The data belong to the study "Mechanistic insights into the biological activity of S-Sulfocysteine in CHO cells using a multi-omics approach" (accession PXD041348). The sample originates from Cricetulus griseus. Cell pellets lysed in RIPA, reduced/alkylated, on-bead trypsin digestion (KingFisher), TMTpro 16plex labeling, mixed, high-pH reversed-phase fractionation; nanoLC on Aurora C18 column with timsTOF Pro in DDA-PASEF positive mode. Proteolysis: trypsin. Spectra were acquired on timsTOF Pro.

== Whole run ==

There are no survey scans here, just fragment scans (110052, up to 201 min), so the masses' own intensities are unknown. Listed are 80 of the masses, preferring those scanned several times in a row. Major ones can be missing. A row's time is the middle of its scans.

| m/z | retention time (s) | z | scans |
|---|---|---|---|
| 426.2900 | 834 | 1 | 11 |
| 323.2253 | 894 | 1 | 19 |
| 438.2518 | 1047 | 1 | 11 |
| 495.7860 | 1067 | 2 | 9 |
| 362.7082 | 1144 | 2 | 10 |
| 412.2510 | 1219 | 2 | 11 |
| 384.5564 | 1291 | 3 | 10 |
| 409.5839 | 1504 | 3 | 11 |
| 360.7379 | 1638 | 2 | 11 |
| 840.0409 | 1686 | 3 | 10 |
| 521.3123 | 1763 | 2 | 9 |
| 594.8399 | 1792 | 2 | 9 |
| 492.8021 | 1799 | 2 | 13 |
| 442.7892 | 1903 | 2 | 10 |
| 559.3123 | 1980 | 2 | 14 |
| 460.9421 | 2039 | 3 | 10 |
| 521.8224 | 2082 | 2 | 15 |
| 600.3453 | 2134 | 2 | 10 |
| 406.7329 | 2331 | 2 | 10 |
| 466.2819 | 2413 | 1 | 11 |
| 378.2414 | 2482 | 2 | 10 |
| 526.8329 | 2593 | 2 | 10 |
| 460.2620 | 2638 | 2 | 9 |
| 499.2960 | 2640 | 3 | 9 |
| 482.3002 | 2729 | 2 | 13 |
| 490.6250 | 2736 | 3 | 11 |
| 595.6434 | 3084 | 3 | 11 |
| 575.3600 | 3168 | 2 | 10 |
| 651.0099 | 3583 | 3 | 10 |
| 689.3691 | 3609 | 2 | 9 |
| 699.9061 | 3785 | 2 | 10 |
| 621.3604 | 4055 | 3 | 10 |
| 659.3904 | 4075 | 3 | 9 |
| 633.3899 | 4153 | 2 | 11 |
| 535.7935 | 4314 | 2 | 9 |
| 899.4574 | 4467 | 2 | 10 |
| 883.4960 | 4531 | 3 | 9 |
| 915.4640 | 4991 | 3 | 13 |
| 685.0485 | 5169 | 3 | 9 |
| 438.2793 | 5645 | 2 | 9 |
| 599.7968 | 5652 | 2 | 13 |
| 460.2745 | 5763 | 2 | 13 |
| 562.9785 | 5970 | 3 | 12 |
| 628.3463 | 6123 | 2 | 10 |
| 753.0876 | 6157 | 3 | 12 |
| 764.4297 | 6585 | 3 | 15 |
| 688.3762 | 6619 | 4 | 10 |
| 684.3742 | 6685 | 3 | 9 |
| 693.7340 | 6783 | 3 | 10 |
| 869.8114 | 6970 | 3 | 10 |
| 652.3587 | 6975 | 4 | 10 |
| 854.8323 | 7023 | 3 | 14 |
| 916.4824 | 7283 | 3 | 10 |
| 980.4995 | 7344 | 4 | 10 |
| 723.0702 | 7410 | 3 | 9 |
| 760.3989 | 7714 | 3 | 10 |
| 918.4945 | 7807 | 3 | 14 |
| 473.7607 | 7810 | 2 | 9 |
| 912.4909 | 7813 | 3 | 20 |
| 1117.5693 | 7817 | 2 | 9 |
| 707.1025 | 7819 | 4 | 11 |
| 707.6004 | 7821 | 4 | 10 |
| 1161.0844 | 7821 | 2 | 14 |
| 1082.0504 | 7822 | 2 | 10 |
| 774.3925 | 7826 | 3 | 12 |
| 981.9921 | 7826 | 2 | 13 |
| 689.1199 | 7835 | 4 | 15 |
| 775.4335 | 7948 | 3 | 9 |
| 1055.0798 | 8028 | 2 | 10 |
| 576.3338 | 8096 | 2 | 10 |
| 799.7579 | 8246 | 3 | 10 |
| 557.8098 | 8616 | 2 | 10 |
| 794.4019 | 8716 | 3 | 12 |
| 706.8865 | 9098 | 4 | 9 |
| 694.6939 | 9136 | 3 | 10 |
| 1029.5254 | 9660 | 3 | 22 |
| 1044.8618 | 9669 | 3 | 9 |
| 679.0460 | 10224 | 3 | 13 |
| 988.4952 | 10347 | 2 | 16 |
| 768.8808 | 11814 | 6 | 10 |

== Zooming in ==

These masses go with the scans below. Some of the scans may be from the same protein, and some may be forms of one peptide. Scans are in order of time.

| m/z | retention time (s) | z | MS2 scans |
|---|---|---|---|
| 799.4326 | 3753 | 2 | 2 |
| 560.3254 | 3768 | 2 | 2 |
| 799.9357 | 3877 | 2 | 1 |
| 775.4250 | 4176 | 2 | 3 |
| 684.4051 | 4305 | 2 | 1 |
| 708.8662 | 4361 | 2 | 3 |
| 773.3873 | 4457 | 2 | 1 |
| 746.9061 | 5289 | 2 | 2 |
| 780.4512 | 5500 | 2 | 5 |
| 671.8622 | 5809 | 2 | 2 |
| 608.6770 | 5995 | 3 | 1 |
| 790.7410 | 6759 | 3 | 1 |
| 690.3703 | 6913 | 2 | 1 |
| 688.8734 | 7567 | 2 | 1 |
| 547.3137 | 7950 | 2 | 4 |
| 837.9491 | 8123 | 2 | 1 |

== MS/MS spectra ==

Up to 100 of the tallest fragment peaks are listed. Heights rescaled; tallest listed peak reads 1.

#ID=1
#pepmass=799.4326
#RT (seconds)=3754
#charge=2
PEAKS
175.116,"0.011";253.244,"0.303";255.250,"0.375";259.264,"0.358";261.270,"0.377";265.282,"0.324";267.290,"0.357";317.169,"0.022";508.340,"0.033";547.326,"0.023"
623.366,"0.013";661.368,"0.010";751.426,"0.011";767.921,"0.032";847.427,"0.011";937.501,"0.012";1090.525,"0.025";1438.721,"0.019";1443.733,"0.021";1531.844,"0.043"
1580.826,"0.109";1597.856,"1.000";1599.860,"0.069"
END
Sequence: (+304.21)-NQNWQDGK(+304.21) 85%
From: Filamin, beta (Flnb, G3HFM4)
Explained peaks: 508.340 is y2 +GK(+304.21), 623.366 is y3 +D, 751.426 is y4 +Q, 937.501 is y5 +W, 547.326 is b2 +(+304.21)-NQ, 661.368 is b3 +N, 847.427 is b4 +W, 1090.525 is b6 +QD, 1597.856 is precursor

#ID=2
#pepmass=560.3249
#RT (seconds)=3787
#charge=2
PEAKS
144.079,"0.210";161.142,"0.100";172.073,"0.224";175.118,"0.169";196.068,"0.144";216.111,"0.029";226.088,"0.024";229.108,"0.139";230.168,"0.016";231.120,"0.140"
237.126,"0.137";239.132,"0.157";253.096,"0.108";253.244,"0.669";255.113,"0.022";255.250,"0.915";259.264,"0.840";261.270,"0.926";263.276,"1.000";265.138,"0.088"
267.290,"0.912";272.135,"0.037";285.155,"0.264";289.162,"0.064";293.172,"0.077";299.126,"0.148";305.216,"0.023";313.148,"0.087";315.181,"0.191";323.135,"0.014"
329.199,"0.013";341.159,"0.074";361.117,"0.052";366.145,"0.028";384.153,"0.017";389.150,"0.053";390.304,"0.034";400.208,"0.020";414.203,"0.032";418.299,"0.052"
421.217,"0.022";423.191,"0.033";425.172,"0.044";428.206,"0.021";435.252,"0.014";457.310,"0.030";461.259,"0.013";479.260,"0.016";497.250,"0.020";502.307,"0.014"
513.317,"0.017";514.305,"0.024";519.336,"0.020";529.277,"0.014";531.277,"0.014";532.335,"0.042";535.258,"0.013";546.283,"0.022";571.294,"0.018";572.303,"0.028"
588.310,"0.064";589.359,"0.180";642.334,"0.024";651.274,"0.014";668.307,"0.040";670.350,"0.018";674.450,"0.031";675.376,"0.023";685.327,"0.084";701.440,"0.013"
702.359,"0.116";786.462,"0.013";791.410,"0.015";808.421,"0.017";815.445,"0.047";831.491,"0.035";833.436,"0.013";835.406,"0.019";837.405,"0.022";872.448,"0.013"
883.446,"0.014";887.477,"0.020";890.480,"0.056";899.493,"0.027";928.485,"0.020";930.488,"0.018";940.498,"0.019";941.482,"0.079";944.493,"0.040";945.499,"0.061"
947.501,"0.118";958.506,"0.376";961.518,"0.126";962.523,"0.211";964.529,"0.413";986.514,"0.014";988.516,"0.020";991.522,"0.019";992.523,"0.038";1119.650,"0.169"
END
Sequence: (+304.21)-INGLENR 90%
From: Filamin, beta (Flnb, G3HFM4)
Explained peaks: 175.118 is y1 +R, 289.162 is y2 +N, 588.310 is y5 +GLE, 702.359 is y6 +N, 418.299 is b1 +(+304.21)-I, 532.335 is b2 +N, 589.359 is b3 +G, 831.491 is b5 +LE, 272.135 is y2-17, 571.294 is y5-17, 685.327 is y6-17, 390.304 is a1, 1119.650 is precursor, 305.216 is cleaved tag

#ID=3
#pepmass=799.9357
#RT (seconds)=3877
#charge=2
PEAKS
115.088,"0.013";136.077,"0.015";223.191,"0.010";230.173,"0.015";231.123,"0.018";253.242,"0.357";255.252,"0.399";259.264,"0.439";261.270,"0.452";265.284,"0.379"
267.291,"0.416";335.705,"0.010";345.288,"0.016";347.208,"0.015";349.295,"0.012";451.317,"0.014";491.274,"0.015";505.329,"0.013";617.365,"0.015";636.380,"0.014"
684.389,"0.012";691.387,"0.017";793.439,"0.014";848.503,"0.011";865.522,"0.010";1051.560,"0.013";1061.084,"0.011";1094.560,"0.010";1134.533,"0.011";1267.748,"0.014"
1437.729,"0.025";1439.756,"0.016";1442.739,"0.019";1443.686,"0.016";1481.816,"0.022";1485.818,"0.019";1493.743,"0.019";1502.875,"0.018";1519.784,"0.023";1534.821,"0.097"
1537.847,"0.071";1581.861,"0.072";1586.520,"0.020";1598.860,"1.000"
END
Sequence: no reliable match

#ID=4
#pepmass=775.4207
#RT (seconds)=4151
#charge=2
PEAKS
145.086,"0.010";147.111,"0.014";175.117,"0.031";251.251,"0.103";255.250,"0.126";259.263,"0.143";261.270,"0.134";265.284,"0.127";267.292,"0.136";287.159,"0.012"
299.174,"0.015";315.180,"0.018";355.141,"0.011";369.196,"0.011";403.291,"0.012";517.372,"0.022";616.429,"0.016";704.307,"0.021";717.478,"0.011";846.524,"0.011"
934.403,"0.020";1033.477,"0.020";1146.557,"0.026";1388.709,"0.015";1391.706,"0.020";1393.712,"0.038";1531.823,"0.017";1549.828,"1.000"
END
Sequence: (+304.21)-VIVTEGC(+57.02)QPSR 90%
From: Filamin, beta (Flnb, G3HFM4)
Explained peaks: 175.117 is y1 +R, 704.307 is y6, 934.403 is y8 +TE, 1033.477 is y9 +V, 1146.557 is y10 +I, 517.372 is b2 +(+304.21)-VI, 616.429 is b3 +V, 717.478 is b4 +T, 846.524 is b5 +E, 1549.828 is precursor

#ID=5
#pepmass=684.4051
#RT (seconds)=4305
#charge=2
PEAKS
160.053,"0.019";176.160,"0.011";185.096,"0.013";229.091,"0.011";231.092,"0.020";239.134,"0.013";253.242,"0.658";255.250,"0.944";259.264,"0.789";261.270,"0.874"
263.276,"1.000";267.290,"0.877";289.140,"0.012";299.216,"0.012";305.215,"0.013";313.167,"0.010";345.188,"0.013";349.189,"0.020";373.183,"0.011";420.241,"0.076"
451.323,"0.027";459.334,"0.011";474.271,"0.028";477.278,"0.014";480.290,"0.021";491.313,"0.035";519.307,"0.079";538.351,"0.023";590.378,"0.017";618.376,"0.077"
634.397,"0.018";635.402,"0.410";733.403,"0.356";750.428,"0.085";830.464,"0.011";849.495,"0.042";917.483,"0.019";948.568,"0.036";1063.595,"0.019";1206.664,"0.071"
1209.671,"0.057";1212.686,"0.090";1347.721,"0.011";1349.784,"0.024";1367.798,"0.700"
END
Sequence: (+304.21)-DVVDPSK(+304.21) 99%
From: Filamin, beta (Flnb, G3HFM4)
Explained peaks: 451.323 is y1 +K(+304.21), 538.351 is y2 +S, 635.402 is y3 +P, 750.428 is y4 +D, 849.495 is y5 +V, 948.568 is y6 +V, 420.241 is b1 +(+304.21)-D, 519.307 is b2 +V, 618.376 is b3 +V, 733.403 is b4 +D, 830.464 is b5 +P, 917.483 is b6 +S, 491.313 is a2, 590.378 is a3, 1367.798 is precursor, 305.215 is cleaved tag

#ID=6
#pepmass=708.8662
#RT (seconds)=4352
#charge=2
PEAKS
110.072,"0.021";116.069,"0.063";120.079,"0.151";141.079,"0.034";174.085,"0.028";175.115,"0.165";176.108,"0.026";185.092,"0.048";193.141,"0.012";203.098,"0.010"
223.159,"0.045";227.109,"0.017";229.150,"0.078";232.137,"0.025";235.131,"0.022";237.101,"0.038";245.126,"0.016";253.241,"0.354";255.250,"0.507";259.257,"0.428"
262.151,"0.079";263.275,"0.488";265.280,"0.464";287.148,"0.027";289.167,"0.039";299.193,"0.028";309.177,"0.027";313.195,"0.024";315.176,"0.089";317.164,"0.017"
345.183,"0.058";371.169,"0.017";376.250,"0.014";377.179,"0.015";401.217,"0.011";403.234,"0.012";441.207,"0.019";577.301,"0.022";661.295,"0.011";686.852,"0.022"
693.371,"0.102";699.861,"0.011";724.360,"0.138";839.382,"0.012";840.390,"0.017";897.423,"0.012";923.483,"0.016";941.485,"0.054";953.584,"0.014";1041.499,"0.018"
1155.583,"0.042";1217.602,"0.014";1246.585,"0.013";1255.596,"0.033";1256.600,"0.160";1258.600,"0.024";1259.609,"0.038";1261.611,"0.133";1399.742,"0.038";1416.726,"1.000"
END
Sequence: (+304.21)-ATTDFTVDSR 90%
From: Filamin, beta (Flnb, G3HFM4)
Explained peaks: 262.151 is y2 +SR, 377.179 is y3 +D, 577.301 is y5 +TV, 724.360 is y6 +F, 839.382 is y7 +D, 1041.499 is y9 +TT, 376.250 is b1 +(+304.21)-A, 693.371 is b4 +TTD, 941.485 is b6 +FT, 1155.583 is b8 +VD, 245.126 is y2-17, 923.483 is b6-18, 699.861 is precursor-18^2, 1416.726 is precursor, 120.079 is imm(F)

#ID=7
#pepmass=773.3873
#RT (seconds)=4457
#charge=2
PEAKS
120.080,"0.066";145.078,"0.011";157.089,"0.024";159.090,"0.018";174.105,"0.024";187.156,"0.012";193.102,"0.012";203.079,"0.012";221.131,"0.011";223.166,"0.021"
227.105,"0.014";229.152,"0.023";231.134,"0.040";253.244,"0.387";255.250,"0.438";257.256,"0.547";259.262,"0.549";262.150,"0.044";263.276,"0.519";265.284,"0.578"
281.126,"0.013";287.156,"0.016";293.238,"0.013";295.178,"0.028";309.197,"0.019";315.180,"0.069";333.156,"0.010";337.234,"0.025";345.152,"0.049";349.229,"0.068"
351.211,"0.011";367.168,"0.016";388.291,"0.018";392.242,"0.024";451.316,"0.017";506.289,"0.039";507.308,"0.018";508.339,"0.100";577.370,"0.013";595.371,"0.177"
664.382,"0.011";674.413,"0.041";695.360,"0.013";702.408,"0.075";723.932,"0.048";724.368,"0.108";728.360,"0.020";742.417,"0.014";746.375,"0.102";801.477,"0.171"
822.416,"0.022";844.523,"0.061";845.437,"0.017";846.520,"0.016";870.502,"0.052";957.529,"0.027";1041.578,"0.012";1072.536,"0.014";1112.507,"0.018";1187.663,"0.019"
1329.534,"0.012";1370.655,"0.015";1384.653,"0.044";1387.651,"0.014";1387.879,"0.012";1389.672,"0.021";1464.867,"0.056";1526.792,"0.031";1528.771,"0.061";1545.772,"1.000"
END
Compared with scan 6, the neutral mass is about 129.04 Da heavier. Recurring here: scan 6's y2 and y6. Shifted by that mass: that scan's b4 to 822.416 (b5 here).
Sequence: (+304.21)-EATTDFTVDSR 90%
From: Filamin, beta (Flnb, G3HFM4)
Explained peaks: 262.150 is y2 +SR, 724.368 is y6, 1112.507 is y10, 822.416 is b5, 1545.772 is precursor, 120.080 is imm(F)

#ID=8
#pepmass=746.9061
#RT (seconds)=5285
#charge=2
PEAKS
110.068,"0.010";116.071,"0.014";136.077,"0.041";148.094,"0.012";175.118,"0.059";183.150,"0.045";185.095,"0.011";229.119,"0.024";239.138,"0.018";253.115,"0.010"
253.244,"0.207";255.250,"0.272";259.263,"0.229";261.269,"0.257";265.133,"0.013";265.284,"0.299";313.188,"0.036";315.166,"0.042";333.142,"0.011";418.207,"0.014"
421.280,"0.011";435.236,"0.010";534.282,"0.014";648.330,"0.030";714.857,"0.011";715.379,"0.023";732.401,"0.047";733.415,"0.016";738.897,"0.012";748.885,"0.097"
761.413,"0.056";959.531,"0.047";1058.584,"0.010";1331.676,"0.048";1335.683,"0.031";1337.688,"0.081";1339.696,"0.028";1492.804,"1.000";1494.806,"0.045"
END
Sequence: (+304.21)-GGDNIPLSPYR 85%
From: Filamin, beta (Flnb, G3HFM4)
Explained peaks: 175.118 is y1 +R, 435.236 is y3 +PY, 732.401 is y6 +PLS, 959.531 is y8 +NI, 534.282 is b3 +(+304.21)-GGD, 648.330 is b4 +N, 761.413 is b5 +I, 1058.584 is b8 +PLS, 418.207 is y3-17, 715.379 is y6-17, 733.415 is a5, 1492.804 is precursor, 136.077 is imm(Y)

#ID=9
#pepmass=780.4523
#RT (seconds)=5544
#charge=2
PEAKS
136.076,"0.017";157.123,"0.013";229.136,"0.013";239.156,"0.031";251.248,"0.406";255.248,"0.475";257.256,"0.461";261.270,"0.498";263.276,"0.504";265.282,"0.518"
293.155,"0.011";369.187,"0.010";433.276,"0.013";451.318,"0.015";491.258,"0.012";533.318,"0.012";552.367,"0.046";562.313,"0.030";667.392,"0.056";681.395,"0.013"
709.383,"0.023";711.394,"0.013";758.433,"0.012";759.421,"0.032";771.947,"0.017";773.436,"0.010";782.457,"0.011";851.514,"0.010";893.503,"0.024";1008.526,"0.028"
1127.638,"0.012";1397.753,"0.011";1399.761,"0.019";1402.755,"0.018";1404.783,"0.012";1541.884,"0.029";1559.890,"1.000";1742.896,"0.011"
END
Sequence: (+304.21)-QEFAIDTK(+304.21) 90%
From: Filamin, beta (Flnb, G3HFM4)
Explained peaks: 451.318 is y1 +K(+304.21), 552.367 is y2 +T, 667.392 is y3 +D, 851.514 is y5 +AI, 433.276 is b1 +(+304.21)-Q, 562.313 is b2 +E, 709.383 is b3 +F, 893.503 is b5 +AI, 1008.526 is b6 +D, 681.395 is a3, 1559.890 is precursor

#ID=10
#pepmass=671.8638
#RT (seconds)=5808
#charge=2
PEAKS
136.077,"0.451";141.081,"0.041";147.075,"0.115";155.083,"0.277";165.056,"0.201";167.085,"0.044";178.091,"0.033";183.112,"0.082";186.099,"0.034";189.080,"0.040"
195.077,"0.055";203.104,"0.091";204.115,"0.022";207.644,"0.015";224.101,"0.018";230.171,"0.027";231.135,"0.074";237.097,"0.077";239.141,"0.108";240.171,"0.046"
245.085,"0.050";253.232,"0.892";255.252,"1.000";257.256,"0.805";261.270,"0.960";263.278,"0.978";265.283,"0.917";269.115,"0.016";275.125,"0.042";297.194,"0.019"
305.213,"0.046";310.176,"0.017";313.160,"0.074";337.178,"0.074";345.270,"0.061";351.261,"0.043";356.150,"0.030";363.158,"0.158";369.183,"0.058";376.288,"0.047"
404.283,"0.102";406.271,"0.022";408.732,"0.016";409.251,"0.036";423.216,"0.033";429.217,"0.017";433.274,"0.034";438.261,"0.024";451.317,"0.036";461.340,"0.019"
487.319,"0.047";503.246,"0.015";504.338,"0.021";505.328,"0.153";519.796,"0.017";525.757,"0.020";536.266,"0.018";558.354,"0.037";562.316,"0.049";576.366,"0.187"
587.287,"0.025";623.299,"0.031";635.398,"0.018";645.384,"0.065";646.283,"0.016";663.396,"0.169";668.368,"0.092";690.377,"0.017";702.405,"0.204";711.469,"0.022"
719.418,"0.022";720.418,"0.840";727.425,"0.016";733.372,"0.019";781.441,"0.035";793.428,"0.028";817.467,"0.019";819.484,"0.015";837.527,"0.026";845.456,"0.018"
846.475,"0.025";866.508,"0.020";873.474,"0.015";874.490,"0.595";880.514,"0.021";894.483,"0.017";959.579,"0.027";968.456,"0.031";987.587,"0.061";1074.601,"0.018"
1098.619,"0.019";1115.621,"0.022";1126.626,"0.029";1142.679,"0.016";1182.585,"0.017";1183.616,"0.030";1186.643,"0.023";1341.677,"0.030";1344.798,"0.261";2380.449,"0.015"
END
Sequence: (+304.21)-VTASGPGLSSY 99%
From: Filamin, beta (Flnb, G3HFM4)
Explained peaks: 269.115 is y2 +SY, 356.150 is y3 +S, 623.299 is y6 +PGL, 404.283 is b1 +(+304.21)-V, 505.328 is b2 +T, 576.366 is b3 +A, 663.396 is b4 +S, 720.418 is b5 +G, 817.467 is b6 +P, 874.490 is b7 +G, 987.587 is b8 +L, 1074.601 is b9 +S, 487.319 is b2-18, 558.354 is b3-18, 645.384 is b4-18, 702.405 is b5-18, 376.288 is a1, 635.398 is a4, 959.579 is a8, 136.077 is imm(Y), 305.213 is cleaved tag

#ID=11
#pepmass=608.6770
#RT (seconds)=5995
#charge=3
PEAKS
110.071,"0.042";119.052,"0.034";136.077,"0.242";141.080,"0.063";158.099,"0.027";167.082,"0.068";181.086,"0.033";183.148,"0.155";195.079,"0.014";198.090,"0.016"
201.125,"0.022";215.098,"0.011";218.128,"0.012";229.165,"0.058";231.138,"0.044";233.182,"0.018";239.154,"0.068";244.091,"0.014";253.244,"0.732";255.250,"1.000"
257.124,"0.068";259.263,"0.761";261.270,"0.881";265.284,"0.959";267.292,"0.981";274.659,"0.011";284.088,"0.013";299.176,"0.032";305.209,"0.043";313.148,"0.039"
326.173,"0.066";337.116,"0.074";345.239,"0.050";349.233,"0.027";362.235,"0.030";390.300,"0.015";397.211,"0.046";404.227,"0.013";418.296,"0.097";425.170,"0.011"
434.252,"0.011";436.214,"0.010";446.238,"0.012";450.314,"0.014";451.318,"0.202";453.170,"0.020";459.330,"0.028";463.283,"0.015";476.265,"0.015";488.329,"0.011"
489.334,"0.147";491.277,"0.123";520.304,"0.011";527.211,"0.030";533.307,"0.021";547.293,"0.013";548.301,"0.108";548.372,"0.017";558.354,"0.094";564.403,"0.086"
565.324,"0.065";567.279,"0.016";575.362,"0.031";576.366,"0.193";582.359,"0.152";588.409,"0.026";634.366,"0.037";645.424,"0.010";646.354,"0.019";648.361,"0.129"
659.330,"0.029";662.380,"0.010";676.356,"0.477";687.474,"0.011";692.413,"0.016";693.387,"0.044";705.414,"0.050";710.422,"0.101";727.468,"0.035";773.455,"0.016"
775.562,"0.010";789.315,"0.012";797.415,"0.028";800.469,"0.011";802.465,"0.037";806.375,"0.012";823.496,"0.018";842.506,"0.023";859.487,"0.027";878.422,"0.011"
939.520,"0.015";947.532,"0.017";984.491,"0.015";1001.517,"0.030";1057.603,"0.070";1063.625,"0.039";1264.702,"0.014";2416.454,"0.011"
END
Sequence: (+304.21)-GEGQPIDIQMK(+304.21) 90%
From: Filamin, beta (Flnb, G3HFM4)
Explained peaks: 451.318 is y1 +K(+304.21), 582.359 is y2 +M, 710.422 is y3 +Q, 823.496 is y4 +I, 362.235 is b1 +(+304.21)-G, 491.277 is b2 +E, 548.301 is b3 +G, 676.356 is b4 +Q, 1001.517 is b7 +PID, 693.387 is y3-17, 659.330 is b4-17, 984.491 is b7-17, 463.283 is a2, 520.304 is a3, 648.361 is a4

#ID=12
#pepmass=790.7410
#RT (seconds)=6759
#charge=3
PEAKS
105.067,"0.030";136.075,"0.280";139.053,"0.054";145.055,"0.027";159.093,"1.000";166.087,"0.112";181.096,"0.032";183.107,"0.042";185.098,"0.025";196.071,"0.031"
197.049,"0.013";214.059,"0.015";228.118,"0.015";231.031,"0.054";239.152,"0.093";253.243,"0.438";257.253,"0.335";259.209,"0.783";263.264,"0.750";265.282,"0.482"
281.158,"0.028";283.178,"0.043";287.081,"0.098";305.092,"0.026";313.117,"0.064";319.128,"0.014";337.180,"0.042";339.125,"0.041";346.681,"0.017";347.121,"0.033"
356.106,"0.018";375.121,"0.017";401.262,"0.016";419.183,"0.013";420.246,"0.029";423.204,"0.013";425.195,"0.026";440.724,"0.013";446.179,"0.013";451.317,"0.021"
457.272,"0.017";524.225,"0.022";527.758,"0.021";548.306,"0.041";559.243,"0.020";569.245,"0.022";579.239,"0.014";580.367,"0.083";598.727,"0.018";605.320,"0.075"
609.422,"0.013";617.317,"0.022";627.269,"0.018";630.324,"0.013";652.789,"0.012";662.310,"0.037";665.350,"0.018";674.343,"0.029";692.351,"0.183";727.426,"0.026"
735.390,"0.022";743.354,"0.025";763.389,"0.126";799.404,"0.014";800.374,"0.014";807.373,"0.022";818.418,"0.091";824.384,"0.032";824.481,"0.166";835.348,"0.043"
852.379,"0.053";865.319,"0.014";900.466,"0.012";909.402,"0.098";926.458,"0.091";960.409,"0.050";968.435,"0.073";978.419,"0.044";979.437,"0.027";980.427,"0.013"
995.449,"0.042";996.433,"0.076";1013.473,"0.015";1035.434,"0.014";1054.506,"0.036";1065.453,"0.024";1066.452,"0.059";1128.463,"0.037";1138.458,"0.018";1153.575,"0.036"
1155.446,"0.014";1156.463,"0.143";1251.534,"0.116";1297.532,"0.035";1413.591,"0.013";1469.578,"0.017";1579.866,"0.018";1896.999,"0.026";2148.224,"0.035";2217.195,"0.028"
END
Sequence: (+304.21)-NADGTYQVEYTPFEK(+304.21) 90%
From: Filamin, beta (Flnb, G3HFM4)
Explained peaks: 451.317 is y1 +K(+304.21), 580.367 is y2 +E, 727.426 is y3 +F, 824.481 is y4 +P, 605.320 is b3 +(+304.21)-NAD, 763.389 is b5 +GT, 926.458 is b6 +Y, 1054.506 is b7 +Q, 1153.575 is b8 +V, 735.390 is a5, 136.075 is imm(Y)

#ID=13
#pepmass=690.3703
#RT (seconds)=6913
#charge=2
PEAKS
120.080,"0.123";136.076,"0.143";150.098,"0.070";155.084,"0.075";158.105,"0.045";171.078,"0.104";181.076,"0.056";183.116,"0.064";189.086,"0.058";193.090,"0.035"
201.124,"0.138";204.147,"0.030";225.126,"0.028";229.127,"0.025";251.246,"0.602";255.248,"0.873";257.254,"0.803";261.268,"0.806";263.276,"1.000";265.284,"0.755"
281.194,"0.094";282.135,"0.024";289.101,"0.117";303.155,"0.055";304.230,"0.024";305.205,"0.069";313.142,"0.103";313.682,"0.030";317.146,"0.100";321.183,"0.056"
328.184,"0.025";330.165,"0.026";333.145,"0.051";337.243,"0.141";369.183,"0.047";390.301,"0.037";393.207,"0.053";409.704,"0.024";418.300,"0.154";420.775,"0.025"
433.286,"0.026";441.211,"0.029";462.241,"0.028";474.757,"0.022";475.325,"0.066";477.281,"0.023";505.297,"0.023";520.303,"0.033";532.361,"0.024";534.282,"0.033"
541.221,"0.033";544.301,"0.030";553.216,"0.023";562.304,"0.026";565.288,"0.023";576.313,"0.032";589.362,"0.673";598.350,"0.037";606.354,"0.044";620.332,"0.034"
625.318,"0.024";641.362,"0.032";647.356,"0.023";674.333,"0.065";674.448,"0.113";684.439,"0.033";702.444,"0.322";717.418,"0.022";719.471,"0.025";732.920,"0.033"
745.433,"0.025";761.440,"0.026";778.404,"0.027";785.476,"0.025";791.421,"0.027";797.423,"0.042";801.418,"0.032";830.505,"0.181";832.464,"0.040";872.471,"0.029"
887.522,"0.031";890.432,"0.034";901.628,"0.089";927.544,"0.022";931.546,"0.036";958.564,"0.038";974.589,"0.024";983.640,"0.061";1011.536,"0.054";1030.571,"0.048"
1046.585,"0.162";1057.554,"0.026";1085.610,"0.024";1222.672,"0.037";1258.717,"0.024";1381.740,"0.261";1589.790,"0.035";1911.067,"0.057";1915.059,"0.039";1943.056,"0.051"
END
Sequence: (+304.21)-IGNLQTDLSD 98%
From: Filamin, beta (Flnb, G3HFM4)
Explained peaks: 418.300 is b1 +(+304.21)-I, 475.325 is b2 +G, 589.362 is b3 +N, 702.444 is b4 +L, 830.505 is b5 +Q, 931.546 is b6 +T, 1046.585 is b7 +D, 684.439 is b4-18, 390.301 is a1, 674.448 is a4

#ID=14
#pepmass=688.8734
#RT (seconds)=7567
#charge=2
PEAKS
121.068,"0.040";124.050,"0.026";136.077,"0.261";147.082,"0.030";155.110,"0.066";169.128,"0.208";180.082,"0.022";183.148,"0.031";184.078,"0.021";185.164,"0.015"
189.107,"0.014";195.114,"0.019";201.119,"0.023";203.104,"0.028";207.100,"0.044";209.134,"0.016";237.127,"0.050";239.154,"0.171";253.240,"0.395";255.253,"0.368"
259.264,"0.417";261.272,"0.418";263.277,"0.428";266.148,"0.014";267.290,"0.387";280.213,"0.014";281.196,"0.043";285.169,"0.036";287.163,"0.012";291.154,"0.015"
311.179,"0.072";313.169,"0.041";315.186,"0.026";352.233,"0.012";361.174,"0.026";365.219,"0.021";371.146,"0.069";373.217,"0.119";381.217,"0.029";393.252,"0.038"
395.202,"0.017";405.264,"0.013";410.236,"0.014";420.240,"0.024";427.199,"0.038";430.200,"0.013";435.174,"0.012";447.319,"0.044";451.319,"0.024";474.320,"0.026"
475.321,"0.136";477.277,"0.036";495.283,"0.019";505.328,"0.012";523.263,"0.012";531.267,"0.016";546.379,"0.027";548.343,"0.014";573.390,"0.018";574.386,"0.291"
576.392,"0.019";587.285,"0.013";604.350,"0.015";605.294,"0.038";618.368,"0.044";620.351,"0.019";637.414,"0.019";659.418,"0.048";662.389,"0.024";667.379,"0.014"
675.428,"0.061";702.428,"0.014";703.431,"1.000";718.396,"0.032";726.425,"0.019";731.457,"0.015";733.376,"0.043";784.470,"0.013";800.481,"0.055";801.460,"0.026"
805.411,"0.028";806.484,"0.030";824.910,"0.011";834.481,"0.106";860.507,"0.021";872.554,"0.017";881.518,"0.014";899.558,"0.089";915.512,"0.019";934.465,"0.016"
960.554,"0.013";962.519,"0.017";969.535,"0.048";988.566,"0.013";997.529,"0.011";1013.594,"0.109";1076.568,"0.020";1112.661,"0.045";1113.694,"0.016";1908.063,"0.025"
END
Sequence: (+304.21)-GLVEPVNVMD 95%
From: Filamin, beta (Flnb, G3HFM4)
Explained peaks: 475.321 is b2 +(+304.21)-GL, 574.386 is b3 +V, 703.431 is b4 +E, 800.481 is b5 +P, 899.558 is b6 +V, 1013.594 is b7 +N, 1112.661 is b8 +V, 447.319 is a2, 410.236 is int. PVNV

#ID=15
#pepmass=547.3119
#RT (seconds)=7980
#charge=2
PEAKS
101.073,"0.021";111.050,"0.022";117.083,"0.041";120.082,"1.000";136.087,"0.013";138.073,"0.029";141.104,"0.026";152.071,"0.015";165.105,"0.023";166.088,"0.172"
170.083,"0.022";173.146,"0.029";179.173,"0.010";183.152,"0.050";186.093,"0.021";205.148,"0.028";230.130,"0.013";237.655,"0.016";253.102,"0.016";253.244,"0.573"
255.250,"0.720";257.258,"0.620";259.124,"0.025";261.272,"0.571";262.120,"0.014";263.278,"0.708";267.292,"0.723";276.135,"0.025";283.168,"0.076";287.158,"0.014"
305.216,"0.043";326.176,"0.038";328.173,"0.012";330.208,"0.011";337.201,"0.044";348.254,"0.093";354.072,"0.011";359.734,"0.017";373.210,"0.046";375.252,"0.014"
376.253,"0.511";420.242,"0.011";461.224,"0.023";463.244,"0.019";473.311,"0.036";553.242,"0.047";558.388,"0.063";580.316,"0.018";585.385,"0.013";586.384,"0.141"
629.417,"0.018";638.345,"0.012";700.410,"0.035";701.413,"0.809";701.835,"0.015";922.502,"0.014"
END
Sequence: (+304.21)-APLDVQF 95%
From: Filamin, beta (Flnb, G3HFM4)
Explained peaks: 166.088 is y1 +F, 376.253 is b1 +(+304.21)-A, 473.311 is b2 +P, 586.384 is b3 +L, 701.413 is b4 +D, 276.135 is y2-18, 348.254 is a1, 558.388 is a3, 120.082 is imm(F), 305.216 is cleaved tag

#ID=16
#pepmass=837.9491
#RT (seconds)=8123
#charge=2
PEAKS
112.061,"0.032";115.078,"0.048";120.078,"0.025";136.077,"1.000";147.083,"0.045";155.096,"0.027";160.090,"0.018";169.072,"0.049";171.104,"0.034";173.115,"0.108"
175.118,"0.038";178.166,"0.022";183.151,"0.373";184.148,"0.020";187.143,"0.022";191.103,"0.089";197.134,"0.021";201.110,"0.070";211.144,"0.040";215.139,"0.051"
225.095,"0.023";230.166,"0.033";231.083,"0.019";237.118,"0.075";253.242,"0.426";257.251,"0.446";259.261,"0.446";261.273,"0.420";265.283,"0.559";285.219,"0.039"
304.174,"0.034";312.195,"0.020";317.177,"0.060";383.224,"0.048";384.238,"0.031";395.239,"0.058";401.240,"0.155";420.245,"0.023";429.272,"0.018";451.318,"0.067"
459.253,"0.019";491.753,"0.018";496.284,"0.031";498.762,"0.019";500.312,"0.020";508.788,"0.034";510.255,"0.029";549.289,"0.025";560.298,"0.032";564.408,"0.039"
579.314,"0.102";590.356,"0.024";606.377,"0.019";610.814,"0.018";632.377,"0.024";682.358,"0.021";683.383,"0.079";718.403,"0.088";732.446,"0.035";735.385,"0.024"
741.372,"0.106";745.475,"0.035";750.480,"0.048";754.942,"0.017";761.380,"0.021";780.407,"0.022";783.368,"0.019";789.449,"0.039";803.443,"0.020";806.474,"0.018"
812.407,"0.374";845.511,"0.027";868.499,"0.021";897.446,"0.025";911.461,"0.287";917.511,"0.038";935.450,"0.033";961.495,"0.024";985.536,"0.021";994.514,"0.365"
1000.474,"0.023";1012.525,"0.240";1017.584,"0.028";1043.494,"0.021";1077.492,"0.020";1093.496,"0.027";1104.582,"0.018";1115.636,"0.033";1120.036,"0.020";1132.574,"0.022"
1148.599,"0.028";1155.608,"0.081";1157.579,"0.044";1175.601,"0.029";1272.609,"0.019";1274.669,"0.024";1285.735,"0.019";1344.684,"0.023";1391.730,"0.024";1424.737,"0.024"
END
Sequence: (+304.21)-DGTYAVTYVPLTA 99%
From: Filamin, beta (Flnb, G3HFM4)
Explained peaks: 191.103 is y2 +TA, 401.240 is y4 +PL, 500.312 is y5 +V, 420.245 is b1 +(+304.21)-D, 741.372 is b4 +GTY, 812.407 is b5 +A, 1012.525 is b7 +VT, 1175.601 is b8 +Y, 1274.669 is b9 +V, 383.224 is y4-18, 459.253 is b2-18, 560.298 is b3-18, 994.514 is b7-18, 1157.579 is b8-18, 312.195 is int. PLT, 136.077 is imm(Y)

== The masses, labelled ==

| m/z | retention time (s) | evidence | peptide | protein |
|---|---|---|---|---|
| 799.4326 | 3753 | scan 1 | (+304.21)-NQNWQDGK(+304.21) | Flnb |
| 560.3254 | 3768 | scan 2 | (+304.21)-INGLENR | Flnb |
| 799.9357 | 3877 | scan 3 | unlabelled | - |
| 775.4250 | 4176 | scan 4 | (+304.21)-VIVTEGC(+57.02)QPSR | Flnb |
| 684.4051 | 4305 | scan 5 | (+304.21)-DVVDPSK(+304.21) | Flnb |
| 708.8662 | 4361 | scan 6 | (+304.21)-ATTDFTVDSR | Flnb |
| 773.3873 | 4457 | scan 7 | (+304.21)-EATTDFTVDSR | Flnb |
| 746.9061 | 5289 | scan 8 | (+304.21)-GGDNIPLSPYR | Flnb |
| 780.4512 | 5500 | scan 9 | (+304.21)-QEFAIDTK(+304.21) | Flnb |
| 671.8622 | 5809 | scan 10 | (+304.21)-VTASGPGLSSY | Flnb |
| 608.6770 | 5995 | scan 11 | (+304.21)-GEGQPIDIQMK(+304.21) | Flnb |
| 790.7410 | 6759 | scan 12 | (+304.21)-NADGTYQVEYTPFEK(+304.21) | Flnb |
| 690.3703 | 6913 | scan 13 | (+304.21)-IGNLQTDLSD | Flnb |
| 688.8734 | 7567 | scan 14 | (+304.21)-GLVEPVNVMD | Flnb |
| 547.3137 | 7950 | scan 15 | (+304.21)-APLDVQF | Flnb |
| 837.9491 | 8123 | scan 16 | (+304.21)-DGTYAVTYVPLTA | Flnb |

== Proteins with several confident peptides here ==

- Scans 1, 2, 4, 5, 6, 7, 8, 9, 10, 11, 12, 13, 14, 15 and 16: 15 peptides of Filamin, beta (Flnb, G3HFM4). These scans cover residues 37-46, 162-169, 687-697, 878-884, 949-955, 962-969, 1187-1199, 1246-1256, 1285-1299, 1320-1330, 1417-1423, 1464-1473, 1520-1530 and 1595-1605 of its 2602 residues.